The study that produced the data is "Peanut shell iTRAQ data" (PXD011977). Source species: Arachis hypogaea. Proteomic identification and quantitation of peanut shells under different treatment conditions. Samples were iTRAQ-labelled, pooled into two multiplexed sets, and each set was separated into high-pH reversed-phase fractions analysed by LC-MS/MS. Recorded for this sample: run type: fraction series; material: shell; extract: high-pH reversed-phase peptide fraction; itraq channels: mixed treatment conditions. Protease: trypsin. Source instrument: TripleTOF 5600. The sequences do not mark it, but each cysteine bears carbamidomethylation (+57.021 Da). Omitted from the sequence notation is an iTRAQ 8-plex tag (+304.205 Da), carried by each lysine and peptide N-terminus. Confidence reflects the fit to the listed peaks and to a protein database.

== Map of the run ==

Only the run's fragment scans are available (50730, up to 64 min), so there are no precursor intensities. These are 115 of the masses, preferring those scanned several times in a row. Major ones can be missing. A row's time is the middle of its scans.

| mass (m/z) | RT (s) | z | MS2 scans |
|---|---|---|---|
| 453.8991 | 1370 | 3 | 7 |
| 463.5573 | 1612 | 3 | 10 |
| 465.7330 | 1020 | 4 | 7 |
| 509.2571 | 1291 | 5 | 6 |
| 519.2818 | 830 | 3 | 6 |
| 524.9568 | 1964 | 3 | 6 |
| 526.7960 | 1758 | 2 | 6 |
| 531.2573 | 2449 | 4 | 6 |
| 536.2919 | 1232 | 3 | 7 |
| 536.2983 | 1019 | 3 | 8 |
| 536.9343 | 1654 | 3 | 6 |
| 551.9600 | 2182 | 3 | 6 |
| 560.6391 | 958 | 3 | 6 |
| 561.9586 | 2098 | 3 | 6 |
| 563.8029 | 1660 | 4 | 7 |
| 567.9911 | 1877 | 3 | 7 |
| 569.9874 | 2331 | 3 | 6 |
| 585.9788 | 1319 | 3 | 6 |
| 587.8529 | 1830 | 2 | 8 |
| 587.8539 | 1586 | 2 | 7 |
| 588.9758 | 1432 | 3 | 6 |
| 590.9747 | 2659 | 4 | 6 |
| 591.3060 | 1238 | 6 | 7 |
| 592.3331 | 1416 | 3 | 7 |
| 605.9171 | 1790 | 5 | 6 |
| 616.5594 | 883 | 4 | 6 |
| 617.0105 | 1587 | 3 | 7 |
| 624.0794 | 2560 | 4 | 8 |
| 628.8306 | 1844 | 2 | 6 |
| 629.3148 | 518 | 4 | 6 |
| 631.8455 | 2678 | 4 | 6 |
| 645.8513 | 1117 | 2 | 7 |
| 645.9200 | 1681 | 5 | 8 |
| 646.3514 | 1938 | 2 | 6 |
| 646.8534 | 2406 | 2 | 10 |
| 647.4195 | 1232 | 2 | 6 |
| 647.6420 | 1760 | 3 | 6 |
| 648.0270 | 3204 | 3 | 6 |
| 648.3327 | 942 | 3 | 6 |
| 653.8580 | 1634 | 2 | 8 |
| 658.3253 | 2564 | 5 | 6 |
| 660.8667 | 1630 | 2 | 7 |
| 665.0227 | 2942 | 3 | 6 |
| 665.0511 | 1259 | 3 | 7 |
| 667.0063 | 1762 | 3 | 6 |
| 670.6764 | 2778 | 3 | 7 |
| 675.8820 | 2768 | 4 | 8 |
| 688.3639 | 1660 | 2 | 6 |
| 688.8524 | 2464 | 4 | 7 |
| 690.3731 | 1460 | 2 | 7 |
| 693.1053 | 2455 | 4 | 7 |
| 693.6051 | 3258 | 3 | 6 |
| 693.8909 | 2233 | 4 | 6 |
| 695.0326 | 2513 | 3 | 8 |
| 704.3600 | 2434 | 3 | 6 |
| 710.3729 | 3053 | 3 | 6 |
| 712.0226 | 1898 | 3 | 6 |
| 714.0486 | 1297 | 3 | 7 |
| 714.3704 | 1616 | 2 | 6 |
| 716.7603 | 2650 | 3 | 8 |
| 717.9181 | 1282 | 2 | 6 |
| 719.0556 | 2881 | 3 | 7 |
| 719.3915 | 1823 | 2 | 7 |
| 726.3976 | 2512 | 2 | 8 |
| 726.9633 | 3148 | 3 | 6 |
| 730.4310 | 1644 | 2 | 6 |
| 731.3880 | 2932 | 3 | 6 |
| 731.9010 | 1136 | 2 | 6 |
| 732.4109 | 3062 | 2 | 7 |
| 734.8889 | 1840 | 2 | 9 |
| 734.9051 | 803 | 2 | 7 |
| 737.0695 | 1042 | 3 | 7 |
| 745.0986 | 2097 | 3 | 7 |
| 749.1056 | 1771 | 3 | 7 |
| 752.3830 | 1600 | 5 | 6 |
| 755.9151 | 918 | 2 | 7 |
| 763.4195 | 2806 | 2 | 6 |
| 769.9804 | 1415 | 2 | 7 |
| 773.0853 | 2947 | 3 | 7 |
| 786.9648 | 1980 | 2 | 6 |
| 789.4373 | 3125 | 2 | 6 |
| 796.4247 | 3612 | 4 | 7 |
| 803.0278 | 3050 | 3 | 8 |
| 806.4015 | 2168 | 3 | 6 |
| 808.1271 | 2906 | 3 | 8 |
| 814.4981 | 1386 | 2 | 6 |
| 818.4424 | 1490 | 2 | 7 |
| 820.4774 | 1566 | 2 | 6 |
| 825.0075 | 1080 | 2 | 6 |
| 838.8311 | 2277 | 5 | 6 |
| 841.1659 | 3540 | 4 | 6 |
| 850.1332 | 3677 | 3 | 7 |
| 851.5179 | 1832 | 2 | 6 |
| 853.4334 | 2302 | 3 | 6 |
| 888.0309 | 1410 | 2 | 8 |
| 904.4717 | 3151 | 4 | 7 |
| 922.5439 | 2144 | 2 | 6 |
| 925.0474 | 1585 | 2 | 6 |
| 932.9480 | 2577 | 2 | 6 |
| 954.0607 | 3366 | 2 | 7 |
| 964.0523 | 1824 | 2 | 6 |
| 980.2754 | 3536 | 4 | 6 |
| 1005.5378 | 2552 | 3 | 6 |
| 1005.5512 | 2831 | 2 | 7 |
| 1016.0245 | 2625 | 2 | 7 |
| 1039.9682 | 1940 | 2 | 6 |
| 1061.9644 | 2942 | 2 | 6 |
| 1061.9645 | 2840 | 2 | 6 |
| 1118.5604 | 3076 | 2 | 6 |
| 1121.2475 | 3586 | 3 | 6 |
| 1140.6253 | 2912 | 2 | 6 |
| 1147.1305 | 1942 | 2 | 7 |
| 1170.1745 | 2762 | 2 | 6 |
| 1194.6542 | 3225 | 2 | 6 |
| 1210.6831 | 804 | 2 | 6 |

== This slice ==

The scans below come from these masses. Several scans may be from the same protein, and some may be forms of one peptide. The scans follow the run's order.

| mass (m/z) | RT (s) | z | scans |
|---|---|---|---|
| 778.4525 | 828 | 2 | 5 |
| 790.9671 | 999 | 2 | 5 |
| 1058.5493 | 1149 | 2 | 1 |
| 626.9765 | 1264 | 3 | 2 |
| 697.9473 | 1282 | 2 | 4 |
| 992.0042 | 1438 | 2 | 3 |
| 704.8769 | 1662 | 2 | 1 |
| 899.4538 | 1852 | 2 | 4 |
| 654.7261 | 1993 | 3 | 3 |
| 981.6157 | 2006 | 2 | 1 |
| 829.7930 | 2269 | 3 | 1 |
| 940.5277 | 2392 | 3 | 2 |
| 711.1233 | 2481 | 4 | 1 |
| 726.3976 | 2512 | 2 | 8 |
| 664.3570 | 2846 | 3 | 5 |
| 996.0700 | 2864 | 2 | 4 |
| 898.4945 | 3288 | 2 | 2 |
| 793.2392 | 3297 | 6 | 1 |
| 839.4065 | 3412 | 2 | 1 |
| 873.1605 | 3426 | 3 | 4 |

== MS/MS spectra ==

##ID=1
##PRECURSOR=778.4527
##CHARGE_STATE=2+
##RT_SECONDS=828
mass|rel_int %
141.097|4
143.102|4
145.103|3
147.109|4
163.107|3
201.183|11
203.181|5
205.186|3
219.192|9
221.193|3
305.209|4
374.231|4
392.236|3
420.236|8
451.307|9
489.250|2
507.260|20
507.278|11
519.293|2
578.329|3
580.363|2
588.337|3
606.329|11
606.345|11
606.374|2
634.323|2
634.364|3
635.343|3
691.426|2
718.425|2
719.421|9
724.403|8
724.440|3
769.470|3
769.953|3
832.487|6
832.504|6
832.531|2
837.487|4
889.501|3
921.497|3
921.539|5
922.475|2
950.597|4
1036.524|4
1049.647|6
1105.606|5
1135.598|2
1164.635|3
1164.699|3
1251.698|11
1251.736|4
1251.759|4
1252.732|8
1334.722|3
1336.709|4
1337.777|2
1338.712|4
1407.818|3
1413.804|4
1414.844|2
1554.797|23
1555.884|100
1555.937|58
Proposed sequence: SDVILGSEK
Match confidence: 99%
Protein: Dolichyl-diphosphooligosaccharide--protein glycosyltransferase 48 kDa subunit (Ahy_B03g068147, A0A445A8R7)
Peak identities: 507.278 (b2); 606.345 (b3); 719.421 (b4); 724.403 (y4); 832.504 (b5); 1049.647 (y7); 1105.606 (b8); 950.597 (y6); 837.487 (y5); 769.470 (prec-H2O++); 588.337 (b3-H2O); 1164.699 (y8); 769.953 (prec-NH3++); 580.363 (y2); 691.426 (a4)

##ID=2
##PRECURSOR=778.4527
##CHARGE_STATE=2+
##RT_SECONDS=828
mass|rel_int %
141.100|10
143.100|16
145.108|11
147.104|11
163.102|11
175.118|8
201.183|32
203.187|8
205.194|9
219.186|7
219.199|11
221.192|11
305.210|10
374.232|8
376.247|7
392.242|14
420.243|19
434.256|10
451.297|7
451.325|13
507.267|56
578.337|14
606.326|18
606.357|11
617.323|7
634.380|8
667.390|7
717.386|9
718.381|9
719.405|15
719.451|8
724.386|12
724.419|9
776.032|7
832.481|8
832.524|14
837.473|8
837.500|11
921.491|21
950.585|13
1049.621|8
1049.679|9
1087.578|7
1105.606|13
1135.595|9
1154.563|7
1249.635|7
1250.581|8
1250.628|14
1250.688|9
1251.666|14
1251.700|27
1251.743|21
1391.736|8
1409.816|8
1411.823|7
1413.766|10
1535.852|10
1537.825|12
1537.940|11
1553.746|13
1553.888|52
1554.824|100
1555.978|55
The same precursor as scan 1 and at about the same time. Recurring here: scan 1's b2, b8, y4, y5 and y6.
Proposed sequence: SDVILGSEK
Match confidence: 99%
Protein: Dolichyl-diphosphooligosaccharide--protein glycosyltransferase 48 kDa subunit (Ahy_B03g068147, A0A445A8R7)
Peak identities: 507.267 (b2); 392.242 (b1); 832.524 (b5); 578.337 (a3); 451.325 (y1); 1105.606 (b8); 950.585 (y6); 837.500 (y5); 305.210 (whole tag); 724.419 (y4); 667.390 (y3); 1087.578 (b8-H2O)

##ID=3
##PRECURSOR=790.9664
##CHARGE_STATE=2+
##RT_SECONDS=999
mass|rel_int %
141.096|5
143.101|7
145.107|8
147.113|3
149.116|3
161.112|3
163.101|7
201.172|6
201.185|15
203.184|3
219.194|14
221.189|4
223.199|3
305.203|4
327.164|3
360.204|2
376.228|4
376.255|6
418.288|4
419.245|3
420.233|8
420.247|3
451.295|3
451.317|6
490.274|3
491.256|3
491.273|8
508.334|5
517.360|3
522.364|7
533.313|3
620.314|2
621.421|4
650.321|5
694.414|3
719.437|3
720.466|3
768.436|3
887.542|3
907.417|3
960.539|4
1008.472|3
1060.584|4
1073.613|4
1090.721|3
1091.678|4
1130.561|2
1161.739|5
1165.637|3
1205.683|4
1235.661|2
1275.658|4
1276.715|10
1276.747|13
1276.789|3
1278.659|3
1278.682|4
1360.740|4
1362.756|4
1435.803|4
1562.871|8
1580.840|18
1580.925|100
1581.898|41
Proposed sequence: AN[Deamidated]EAGIVLGK
Match confidence: 60%
Protein: 2-isopropylmalate synthase (Ahy_B09g099473, A0A444XTV0), if the peptide is right
Peak identities: 491.273 (b2); 376.255 (b1); 451.317 (y1); 508.334 (y2); 960.539 (b7); 621.421 (y3); 1205.683 (y9); 1073.613 (b8); 620.314 (b3)

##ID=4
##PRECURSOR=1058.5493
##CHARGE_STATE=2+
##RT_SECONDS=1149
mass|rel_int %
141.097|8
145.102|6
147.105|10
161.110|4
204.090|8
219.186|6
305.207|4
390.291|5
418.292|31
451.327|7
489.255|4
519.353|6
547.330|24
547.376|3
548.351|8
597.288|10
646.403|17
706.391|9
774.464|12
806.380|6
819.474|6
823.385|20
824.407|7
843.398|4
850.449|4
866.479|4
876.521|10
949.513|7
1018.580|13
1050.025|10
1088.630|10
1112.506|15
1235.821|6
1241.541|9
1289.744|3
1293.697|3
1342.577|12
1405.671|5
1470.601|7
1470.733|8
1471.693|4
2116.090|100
Proposed sequence: IEVQTEGMTPETGTYR
Match confidence: 99%
Protein: non-specific serine/threonine protein kinase (Ahy_A05g023424, A0A444YZ58)
Peak identities: 418.292 (b1); 547.330 (b2); 823.385 (y7); 646.403 (b3); 1112.506 (y10); 1342.577 (y12); 774.464 (b4); 1050.025 (prec-NH3++); 597.288 (y5); 1241.541 (y11); 519.353 (a2); 806.380 (y7-NH3); 390.291 (a1); 305.207 (whole tag)

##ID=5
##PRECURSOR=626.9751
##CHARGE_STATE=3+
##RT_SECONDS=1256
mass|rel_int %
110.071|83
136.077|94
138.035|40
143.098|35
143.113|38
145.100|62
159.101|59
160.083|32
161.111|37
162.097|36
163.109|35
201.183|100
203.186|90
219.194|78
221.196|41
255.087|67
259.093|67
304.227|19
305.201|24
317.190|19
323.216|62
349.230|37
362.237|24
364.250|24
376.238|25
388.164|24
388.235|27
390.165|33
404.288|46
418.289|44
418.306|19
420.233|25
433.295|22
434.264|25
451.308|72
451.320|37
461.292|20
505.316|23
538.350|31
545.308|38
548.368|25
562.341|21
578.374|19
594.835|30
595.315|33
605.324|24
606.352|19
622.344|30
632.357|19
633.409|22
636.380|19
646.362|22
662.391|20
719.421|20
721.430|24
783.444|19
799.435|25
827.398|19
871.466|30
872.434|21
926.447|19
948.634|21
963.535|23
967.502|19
Proposed sequence: VMANADTPEDALTAR
Match confidence: 60%
Protein: pyruvate, phosphate dikinase (Ahy_B01g055796, A0A445AX59), if the peptide is right
Peak identities: 404.288 (b1); 646.362 (y6); 872.434 (y8); 578.374 (a3); 606.352 (b3)

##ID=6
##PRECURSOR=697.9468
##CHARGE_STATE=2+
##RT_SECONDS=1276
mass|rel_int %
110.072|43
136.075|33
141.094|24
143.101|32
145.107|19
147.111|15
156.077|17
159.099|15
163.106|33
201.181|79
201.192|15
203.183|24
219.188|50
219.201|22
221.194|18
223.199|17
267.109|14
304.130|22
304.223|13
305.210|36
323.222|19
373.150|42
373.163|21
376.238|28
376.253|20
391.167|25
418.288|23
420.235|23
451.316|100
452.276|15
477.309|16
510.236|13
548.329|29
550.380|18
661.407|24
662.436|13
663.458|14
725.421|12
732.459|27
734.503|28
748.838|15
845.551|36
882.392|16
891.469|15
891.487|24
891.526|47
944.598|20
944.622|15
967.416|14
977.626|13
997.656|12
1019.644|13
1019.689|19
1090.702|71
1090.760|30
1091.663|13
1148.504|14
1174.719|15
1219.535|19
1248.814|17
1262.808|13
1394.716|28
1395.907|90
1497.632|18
Proposed sequence: ATALALVK
Match confidence: 99%
Protein: Dihydrolipoamide acetyltransferase component of pyruvate dehydrogenase complex (Ahy_B09g099147, A0A444XTX5)
Peak identities: 451.316 (y1); 845.551 (b6); 305.210 (whole tag); 548.329 (b3); 734.503 (y4); 732.459 (b5); 661.407 (b4); 944.598 (b7); 376.253 (b1); 1019.689 (y7); 550.380 (y2); 663.458 (y3)

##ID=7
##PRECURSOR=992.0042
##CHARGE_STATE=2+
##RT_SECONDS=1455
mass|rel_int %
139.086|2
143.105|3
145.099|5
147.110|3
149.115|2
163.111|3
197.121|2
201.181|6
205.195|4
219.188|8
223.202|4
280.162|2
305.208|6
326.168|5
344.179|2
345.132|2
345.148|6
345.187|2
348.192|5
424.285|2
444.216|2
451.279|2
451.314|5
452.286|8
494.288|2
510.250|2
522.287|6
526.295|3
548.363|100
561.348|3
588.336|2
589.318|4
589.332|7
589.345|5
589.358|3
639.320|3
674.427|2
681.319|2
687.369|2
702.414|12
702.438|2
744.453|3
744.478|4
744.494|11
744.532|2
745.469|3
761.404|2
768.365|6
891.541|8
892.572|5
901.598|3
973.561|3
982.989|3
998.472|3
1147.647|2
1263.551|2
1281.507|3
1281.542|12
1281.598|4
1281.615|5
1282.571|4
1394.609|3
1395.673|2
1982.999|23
Proposed sequence: none found

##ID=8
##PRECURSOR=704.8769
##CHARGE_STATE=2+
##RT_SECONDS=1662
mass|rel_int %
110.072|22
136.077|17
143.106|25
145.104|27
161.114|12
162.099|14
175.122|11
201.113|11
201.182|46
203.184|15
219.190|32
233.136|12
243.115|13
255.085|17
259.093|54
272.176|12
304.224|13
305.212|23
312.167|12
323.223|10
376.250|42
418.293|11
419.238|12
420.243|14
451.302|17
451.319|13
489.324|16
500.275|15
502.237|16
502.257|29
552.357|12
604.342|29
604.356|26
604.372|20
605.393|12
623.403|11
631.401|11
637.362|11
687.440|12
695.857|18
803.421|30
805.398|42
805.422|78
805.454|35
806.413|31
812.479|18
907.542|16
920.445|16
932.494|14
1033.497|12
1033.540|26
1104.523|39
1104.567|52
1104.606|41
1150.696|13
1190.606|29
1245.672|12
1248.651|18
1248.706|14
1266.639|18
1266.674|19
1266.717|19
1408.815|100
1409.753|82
Proposed sequence: ALDSLVEAMR
Match confidence: 45%
Protein: DUF7032 domain-containing protein (Ahy_A04g018406, A0A445DDL2), if the peptide is right
Peak identities: 805.422 (y7); 376.250 (b1); 604.356 (b3); 1033.540 (y9); 305.212 (whole tag); 489.324 (b2); 920.445 (y8); 175.122 (y1)

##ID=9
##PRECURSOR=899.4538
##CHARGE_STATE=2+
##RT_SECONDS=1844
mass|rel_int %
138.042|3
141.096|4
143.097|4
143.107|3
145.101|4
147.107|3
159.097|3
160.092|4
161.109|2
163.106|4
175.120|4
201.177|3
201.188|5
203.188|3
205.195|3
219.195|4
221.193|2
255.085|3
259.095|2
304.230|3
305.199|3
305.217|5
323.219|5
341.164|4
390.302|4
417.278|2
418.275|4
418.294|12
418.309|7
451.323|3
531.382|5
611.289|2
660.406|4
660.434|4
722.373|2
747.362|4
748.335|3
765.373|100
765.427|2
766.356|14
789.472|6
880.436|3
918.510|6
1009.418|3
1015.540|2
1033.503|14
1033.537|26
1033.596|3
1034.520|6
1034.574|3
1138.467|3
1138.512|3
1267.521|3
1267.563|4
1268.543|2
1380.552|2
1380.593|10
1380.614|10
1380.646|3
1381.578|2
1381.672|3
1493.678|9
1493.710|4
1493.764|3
Proposed sequence: ILEEEDPGWYSR
Match confidence: 99%
Protein: ACB domain-containing protein (Ahy_A09g044692, A0A445BKI9)
Peak identities: 765.373 (y6); 1033.537 (b6); 418.294 (b1); 1380.614 (y11); 789.472 (b4); 918.510 (b5); 531.382 (b2); 390.302 (a1); 175.120 (y1); 341.164 (int. PGW); 660.434 (b3); 747.362 (y6-H2O); 1138.467 (y9); 748.335 (y6-NH3); 1267.521 (y10); 1009.418 (y8); 1015.540 (b6-H2O); 611.289 (y4); 259.095 (int. EE)

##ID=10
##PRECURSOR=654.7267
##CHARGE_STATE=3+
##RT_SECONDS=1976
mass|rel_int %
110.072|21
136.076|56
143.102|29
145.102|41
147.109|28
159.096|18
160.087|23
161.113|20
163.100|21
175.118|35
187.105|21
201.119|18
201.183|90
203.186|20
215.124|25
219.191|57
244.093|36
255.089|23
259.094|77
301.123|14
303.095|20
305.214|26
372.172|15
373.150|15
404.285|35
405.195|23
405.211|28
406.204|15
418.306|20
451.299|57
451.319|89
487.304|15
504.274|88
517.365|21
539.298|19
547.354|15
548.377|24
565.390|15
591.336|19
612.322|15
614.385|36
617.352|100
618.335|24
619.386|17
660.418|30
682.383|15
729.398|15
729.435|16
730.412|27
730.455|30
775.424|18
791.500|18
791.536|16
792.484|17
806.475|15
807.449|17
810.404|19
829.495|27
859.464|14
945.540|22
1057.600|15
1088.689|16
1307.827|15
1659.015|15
Proposed sequence: VLEEVALIPSKR
Match confidence: 90%
Protein: Uncharacterized protein (Ahy_A07g036144, A0A445CFD3)
Peak identities: 175.118 (y1); 404.285 (b1); 305.214 (whole tag); 945.540 (b6); 517.365 (b2); 791.500 (y4); 1088.689 (y7)

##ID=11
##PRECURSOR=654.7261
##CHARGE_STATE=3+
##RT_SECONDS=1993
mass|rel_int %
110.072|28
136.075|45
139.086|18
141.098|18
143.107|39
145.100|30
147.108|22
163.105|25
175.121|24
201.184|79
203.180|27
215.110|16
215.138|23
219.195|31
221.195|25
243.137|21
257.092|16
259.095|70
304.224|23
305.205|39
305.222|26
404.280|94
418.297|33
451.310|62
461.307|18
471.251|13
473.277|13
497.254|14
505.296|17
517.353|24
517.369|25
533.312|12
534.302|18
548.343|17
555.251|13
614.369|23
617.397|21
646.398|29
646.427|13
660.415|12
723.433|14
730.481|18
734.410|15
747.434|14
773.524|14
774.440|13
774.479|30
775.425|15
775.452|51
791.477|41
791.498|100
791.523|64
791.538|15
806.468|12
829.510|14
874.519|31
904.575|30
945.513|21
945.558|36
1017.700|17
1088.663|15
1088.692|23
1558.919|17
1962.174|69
Same precursor as scan 10 and at about the same time. Shared peaks include that scan's b1, b2, b6, y1, y4 and y7.
Proposed sequence: VLEEVALIPSKR
Match confidence: 99%
Protein: Uncharacterized protein (Ahy_A07g036144, A0A445CFD3)
Peak identities: 791.498 (y4); 404.280 (b1); 775.452 (b4); 945.558 (b6); 874.519 (b5); 904.575 (y5); 774.479 (y4-NH3); 646.398 (b3); 517.369 (b2); 175.121 (y1); 1088.692 (y7); 1558.919 (y11); 723.433 (y10++)

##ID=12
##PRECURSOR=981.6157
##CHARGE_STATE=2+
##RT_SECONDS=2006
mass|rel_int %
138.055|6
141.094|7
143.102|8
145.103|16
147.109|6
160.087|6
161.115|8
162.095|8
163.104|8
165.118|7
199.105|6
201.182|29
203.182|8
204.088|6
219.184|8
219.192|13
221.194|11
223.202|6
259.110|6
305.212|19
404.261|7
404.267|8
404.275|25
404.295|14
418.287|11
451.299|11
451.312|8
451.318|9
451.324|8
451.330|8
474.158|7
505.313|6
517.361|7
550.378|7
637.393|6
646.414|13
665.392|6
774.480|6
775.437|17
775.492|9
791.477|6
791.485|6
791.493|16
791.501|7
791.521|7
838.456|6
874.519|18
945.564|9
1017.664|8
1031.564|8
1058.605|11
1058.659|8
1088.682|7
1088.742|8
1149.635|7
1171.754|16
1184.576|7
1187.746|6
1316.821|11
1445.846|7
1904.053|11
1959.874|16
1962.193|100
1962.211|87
The same neutral mass as scan 10, at another charge. Shared peaks include scan 10's b1, b2 and y4.
Proposed sequence: VLEEVALIPSKR
Match confidence: 99%
Protein: Uncharacterized protein (Ahy_A07g036144, A0A445CFD3)
Peak identities: 1962.211 (prec); 404.275 (b1); 305.212 (whole tag); 874.519 (b5); 775.437 (b4); 646.414 (b3); 1316.821 (y9); 945.564 (b6); 1017.664 (y6); 1058.659 (b7); 517.361 (b2); 791.501 (y4); 1445.846 (y10); 774.480 (y4-NH3)

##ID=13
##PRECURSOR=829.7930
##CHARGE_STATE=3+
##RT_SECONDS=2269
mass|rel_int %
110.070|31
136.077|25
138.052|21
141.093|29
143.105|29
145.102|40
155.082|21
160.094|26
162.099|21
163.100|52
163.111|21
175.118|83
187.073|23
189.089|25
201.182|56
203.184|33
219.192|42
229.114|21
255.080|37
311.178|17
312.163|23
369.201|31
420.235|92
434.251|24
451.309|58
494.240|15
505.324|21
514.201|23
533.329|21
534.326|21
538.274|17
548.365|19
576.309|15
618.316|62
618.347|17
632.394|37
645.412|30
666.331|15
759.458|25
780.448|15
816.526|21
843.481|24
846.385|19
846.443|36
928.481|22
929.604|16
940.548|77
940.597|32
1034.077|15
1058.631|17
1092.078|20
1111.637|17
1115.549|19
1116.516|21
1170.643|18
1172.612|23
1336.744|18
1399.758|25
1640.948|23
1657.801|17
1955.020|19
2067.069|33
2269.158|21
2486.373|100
Proposed sequence: DIVLALATNRPGDLDSAVADR selected as M+1
Match confidence: 85%
Protein: AAA+ ATPase domain-containing protein (Ahy_B03g067605, A0A445A7B0)
Peak identities: 2486.373 (prec); 420.235 (b1); 175.118 (y1); 618.316 (y6); 632.394 (b3); 846.443 (y8); 1640.948 (b13); 816.526 (b5); 505.324 (a2); 533.329 (b2); 1115.549 (y11); 929.604 (b6); 1034.077 (y20++)

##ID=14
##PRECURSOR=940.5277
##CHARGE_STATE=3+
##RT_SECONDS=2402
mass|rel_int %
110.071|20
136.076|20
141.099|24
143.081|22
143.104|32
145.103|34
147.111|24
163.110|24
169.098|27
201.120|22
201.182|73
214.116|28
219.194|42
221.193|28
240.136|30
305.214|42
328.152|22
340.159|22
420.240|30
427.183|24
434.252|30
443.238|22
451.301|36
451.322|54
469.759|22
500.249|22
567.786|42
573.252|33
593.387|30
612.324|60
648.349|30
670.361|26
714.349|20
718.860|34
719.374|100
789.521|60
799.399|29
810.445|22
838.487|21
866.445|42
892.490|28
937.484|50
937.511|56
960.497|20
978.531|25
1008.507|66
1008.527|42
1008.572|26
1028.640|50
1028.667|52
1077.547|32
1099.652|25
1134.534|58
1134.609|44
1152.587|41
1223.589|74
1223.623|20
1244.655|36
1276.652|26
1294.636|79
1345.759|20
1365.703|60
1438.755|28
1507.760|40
Proposed sequence: DVEAFAASGAAAAAAAAAPAAPVAAK
Match confidence: 99%
Protein: Dihydrolipoamide acetyltransferase component of pyruvate dehydrogenase complex (Ahy_B09g099147, A0A444XTX5)
Peak identities: 719.374 (b4); 1294.636 (b11); 1365.703 (b12); 789.521 (y5); 451.322 (y1); 1028.640 (y8); 937.484 (b6); 305.214 (whole tag); 866.445 (b5); 1008.527 (b7); 1152.587 (b9); 1507.760 (b14); 1077.547 (b8-H2O); 593.387 (y3); 648.349 (b3); 240.136 (int. AAP); 420.240 (b1); 1276.652 (b11-H2O); 1223.623 (b10)

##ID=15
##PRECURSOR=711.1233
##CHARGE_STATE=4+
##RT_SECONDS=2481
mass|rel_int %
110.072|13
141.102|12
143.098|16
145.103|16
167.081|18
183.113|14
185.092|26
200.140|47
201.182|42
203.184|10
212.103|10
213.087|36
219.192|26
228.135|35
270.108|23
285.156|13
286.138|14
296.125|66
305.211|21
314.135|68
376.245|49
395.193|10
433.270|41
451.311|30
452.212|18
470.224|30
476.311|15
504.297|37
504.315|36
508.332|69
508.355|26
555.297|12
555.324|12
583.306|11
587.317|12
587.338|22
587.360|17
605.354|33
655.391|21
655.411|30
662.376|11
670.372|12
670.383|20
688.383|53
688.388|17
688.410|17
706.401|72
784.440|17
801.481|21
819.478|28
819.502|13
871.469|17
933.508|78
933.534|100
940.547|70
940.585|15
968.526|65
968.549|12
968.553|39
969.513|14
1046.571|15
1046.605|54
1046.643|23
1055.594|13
Proposed sequence: AGATTLNIPDTVGINMPSEFGK
Match confidence: 99%
Protein: 2-isopropylmalate synthase (Ahy_B09g099473, A0A444XTV0)
Peak identities: 933.534 (b7); 706.401 (b5); 508.332 (y2); 968.526 (y6); 1046.605 (b8); 376.245 (b1); 433.270 (b2); 504.315 (b3); 605.354 (b4); 655.411 (y3); 451.311 (y1); 819.478 (b6); 587.338 (b4-H2O); 305.211 (whole tag); 801.481 (b6-H2O); 784.440 (y4); 871.469 (y5); 688.388 (b5-H2O); 476.311 (a3); 583.306 (int. PDTVGI)

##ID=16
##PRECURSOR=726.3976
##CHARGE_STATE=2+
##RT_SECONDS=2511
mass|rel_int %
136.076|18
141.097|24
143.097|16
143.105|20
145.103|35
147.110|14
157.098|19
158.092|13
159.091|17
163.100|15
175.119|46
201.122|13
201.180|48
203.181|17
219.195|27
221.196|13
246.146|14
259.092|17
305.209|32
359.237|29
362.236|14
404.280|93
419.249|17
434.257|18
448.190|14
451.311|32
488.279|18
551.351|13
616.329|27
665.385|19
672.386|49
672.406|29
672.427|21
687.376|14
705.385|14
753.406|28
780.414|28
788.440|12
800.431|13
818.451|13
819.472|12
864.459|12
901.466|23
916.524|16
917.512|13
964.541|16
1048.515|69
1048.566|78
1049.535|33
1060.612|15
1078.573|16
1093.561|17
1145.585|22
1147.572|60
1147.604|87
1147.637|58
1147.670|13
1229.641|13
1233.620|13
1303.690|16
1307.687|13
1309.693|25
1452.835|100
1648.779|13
Proposed sequence: VFNDAIEALR
Match confidence: 99%
Protein: beta-ketoacyl-[acyl-carrier-protein] synthase I (Ahy_A01g001737, A0A445EPL9)
Peak identities: 404.280 (b1); 1147.604 (b8-NH3); 1048.515 (y9); 175.119 (y1); 305.209 (whole tag); 672.406 (y6); 359.237 (y3); 780.414 (b4); 901.466 (y8); 665.385 (b3); 488.279 (y4); 1093.561 (b7); 964.541 (b6); 158.092 (y1-NH3); 551.351 (b2)

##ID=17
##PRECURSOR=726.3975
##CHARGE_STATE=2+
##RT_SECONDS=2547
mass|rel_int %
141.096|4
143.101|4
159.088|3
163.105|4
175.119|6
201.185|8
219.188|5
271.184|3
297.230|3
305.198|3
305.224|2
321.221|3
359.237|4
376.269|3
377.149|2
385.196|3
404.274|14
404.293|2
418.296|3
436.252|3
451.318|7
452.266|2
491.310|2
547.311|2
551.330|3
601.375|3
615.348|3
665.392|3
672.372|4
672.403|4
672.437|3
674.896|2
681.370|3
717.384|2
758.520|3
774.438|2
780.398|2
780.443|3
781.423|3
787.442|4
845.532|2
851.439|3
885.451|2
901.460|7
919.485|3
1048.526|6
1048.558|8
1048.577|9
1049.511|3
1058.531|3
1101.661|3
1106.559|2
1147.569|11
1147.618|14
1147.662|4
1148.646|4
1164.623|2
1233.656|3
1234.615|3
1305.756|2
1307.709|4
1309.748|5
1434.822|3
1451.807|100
The same precursor as scan 16. Recurring here: that scan's b1, b3, y1, y3, y6 and y8.
Proposed sequence: VFNDAIEALR
Match confidence: 99%
Protein: beta-ketoacyl-[acyl-carrier-protein] synthase I (Ahy_A01g001737, A0A445EPL9)
Peak identities: 1451.807 (prec); 404.274 (b1); 1048.558 (y9); 901.460 (y8); 175.119 (y1); 359.237 (y3); 672.403 (y6); 787.442 (y7); 601.375 (y5); 665.392 (b3); 1164.623 (b8)

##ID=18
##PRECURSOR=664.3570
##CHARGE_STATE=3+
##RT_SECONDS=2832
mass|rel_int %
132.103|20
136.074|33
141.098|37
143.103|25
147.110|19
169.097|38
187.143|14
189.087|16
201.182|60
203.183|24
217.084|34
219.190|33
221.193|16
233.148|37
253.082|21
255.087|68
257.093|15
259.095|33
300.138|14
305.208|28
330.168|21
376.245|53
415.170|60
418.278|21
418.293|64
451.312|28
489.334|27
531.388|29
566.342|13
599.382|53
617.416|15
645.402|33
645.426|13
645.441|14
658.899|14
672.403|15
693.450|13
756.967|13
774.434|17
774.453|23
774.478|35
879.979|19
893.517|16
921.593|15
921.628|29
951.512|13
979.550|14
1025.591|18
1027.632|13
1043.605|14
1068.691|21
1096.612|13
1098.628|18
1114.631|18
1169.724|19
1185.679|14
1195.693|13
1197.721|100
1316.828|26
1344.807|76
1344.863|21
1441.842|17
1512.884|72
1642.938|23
Proposed sequence: AIKFEFPAMDTL
Match confidence: 99%
Protein: Ribulose bisphosphate carboxylase large chain (rbcL, A0A191UJ50)
Peak identities: 1197.721 (b5); 1344.807 (b6); 1512.884 (b8); 599.382 (b5++); 376.245 (b1); 233.148 (y2); 921.628 (b3); 305.208 (whole tag); 489.334 (b2); 1068.691 (b4); 330.168 (y3-H2O); 132.103 (y1); 879.979 (b10++); 1441.842 (b7); 300.138 (int. PAM); 756.967 (b8++)

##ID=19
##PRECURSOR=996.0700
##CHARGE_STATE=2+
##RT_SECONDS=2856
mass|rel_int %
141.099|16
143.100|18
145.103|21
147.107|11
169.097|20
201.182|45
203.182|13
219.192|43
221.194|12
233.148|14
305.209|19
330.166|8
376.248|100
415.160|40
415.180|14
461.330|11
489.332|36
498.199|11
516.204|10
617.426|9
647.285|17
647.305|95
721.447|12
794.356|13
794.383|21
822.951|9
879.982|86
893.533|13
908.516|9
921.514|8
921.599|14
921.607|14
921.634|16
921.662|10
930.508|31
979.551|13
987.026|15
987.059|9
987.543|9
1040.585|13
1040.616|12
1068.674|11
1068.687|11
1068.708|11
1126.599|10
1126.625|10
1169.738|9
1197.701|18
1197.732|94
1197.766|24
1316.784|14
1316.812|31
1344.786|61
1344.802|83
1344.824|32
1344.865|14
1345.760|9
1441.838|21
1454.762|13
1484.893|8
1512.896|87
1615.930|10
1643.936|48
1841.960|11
Same neutral mass as scan 18, in a different charge state and at about the same time. Shared peaks include that scan's b3, b4, b5, b6, b7, b8, b10++ and y2.
Proposed sequence: AIKFEFPAMDTL
Match confidence: 99%
Protein: Ribulose bisphosphate carboxylase large chain (rbcL, A0A191UJ50)
Peak identities: 376.248 (b1); 647.305 (y6); 1197.732 (b5); 1512.896 (b8); 879.982 (b10++); 1643.936 (b9); 415.160 (int. PAMD); 489.332 (b2); 1344.824 (b6); 930.508 (b11++); 1316.812 (a6); 794.383 (y7); 1441.838 (b7); 169.097 (int. PA); 305.209 (whole tag); 921.634 (b3); 233.148 (y2); 1068.708 (b4); 461.330 (a2); 1169.738 (a5); 987.543 (prec-NH3++); 987.059 (prec-H2O++); 1484.893 (a8); 330.166 (y3-H2O); 921.514 (b11-H2O++)

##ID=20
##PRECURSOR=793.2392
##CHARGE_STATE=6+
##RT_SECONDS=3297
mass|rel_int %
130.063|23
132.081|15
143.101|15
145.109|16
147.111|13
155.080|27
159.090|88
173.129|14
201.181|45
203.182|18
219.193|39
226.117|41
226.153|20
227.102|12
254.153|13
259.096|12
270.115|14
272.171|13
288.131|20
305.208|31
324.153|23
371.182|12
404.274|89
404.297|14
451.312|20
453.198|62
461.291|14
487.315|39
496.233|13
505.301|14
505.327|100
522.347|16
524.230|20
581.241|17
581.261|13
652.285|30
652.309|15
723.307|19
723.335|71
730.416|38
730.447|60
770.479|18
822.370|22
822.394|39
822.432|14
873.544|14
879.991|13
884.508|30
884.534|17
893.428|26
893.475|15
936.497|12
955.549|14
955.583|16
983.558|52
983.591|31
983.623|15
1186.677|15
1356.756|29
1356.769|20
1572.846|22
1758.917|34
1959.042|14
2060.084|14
Proposed sequence: VTPQPGVPPEEAGAAVAAESSTGTWTTVWTDGLTSLDRYK
Match confidence: 90%
Protein: Ribulose bisphosphate carboxylase large chain (rbcL, A0A191UJ50)
Peak identities: 505.327 (b2); 404.274 (b1); 159.090 (immonium W); 453.198 (int. PPEE); 730.447 (b4); 487.315 (b2-H2O); 1758.917 (y12); 983.591 (b7); 884.508 (b6); 324.153 (int. PPE); 1572.846 (y11); 524.230 (int. PPEEA); 1356.769 (y9); 451.312 (y1); 770.479 (y3); 955.583 (a7); 1186.677 (y7); 2060.084 (y15); 1959.042 (y14)

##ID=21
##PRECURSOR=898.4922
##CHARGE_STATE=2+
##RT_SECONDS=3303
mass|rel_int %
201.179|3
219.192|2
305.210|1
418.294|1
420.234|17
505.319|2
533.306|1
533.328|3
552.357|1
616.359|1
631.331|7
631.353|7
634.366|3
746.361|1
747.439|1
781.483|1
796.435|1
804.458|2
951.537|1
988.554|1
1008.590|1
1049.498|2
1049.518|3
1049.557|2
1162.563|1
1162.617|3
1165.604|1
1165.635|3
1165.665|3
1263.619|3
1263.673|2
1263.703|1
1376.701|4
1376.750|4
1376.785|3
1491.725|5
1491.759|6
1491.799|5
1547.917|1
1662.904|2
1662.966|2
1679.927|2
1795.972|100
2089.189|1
Proposed sequence: DITLGFVDLLRDD
Match confidence: 99%
Protein: Ribulose bisphosphate carboxylase large chain (rbcL, A0A191UJ50)
Peak identities: 1795.972 (prec); 420.234 (b1); 631.331 (y5); 1376.750 (y12); 533.328 (b2); 634.366 (b3); 1049.518 (y9); 1165.635 (b8); 1162.617 (y10); 1263.673 (y11); 505.319 (a2); 1662.966 (b12); 1547.917 (b11); 305.210 (whole tag); 951.537 (b6); 746.361 (y6); 616.359 (b3-H2O)

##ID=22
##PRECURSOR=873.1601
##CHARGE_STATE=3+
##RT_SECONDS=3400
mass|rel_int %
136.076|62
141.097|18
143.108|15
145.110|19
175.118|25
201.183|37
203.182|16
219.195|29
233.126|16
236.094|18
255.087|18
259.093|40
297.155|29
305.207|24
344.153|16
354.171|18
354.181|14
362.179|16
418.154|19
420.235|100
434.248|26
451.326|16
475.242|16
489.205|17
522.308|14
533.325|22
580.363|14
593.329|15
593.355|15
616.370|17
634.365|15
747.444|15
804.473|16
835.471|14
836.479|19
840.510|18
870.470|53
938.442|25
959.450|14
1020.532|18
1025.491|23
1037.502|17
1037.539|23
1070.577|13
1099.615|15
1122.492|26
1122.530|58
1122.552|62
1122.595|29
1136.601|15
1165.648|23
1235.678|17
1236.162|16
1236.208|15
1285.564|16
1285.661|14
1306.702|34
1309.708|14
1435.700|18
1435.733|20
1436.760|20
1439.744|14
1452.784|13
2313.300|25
Relative to scan 21, this peptide measures about 821.49 Da heavier. Shared peaks include scan 21's b1, b2, b3 and b8.
Proposed sequence: DITLGFVDLLRDDFIEK
Match confidence: 99%
Protein: Ribulose bisphosphate carboxylase large chain (rbcL, A0A191UJ50)
Peak identities: 420.235 (b1); 1165.648 (b8); 533.325 (b2); 840.510 (y4); 616.370 (b3-H2O); 804.473 (b5); 451.326 (y1); 634.365 (b3); 1099.615 (y16++); 747.444 (b4); 580.363 (y2); 1070.577 (y6)

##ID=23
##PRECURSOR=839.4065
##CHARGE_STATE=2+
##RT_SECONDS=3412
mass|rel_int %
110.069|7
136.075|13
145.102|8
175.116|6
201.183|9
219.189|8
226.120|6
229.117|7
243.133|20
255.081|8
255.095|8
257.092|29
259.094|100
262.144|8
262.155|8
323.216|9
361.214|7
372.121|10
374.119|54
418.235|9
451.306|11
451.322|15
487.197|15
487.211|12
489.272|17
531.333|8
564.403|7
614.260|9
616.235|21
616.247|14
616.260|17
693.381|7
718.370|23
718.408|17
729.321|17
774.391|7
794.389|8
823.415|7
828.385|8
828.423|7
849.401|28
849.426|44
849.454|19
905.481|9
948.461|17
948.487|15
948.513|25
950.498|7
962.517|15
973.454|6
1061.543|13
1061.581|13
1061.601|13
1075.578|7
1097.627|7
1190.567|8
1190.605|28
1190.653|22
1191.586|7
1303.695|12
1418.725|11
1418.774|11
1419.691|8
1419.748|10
Proposed sequence: no confident match

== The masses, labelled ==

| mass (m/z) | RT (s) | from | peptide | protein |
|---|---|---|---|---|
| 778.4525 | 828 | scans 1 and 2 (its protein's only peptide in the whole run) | SDVILGSEK | Dolichyl-diphosphooligosaccharide--protein glycosyltransferase 48 kDa subunit (A0A445A8R7) (rests on one peptide) |
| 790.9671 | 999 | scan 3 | AN[Deamidated]EAGIVLGK (uncertain) | 2-isopropylmalate synthase (A0A444XTV0), if the peptide is right |
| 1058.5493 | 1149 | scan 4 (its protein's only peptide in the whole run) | IEVQTEGMTPETGTYR | non-specific serine/threonine protein kinase (A0A444YZ58) (rests on one peptide) |
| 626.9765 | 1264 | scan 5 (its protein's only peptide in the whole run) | VMANADTPEDALTAR (uncertain) | pyruvate, phosphate dikinase (A0A445AX59), if the peptide is right (rests on one peptide) |
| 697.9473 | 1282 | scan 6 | ATALALVK | Dihydrolipoamide acetyltransferase component of pyruvate dehydrogenase complex (A0A444XTX5) |
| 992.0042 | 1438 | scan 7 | unknown | - |
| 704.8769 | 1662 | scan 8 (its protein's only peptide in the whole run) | ALDSLVEAMR (only a guess) | DUF7032 domain-containing protein (A0A445DDL2), if the peptide is right (rests on one peptide) |
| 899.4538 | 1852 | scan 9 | ILEEEDPGWYSR | ACB domain-containing protein (A0A445BKI9) |
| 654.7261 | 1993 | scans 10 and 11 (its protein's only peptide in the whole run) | VLEEVALIPSKR | Uncharacterized protein (A0A445CFD3) (rests on one peptide) |
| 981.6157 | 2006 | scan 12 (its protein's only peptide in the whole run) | VLEEVALIPSKR | Uncharacterized protein (A0A445CFD3) (rests on one peptide) |
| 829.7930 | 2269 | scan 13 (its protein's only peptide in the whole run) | DIVLALATNRPGDLDSAVADR selected as M+1 | AAA+ ATPase domain-containing protein (A0A445A7B0) (rests on one peptide) |
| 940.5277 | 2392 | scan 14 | DVEAFAASGAAAAAAAAAPAAPVAAK | Dihydrolipoamide acetyltransferase component of pyruvate dehydrogenase complex (A0A444XTX5) |
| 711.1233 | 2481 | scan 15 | AGATTLNIPDTVGINMPSEFGK | 2-isopropylmalate synthase (A0A444XTV0) |
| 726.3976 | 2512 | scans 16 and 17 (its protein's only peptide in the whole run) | VFNDAIEALR | beta-ketoacyl-[acyl-carrier-protein] synthase I (A0A445EPL9) (rests on one peptide) |
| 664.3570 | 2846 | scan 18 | AIKFEFPAMDTL | rbcL |
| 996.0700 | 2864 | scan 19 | AIKFEFPAMDTL | rbcL |
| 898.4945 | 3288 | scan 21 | DITLGFVDLLRDD | rbcL |
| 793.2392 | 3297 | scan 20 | VTPQPGVPPEEAGAAVAAESSTGTWTTVWTDGLTSLDRYK | rbcL |
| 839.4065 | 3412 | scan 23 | unknown | - |
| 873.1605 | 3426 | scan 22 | DITLGFVDLLRDDFIEK | rbcL |

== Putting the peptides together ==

- Scans 6 and 14: 2 peptides of Dihydrolipoamide acetyltransferase component of pyruvate dehydrogenase complex (Ahy_B09g099147, A0A444XTX5). These scans cover residues 217-242 and 307-314 of its 471 residues.
- Scans 18, 19, 20, 21 and 22: 4 peptides of Ribulose bisphosphate carboxylase large chain (rbcL, A0A191UJ50). These scans cover residues 42-81, 340-356 and 464-475 of its 475 residues.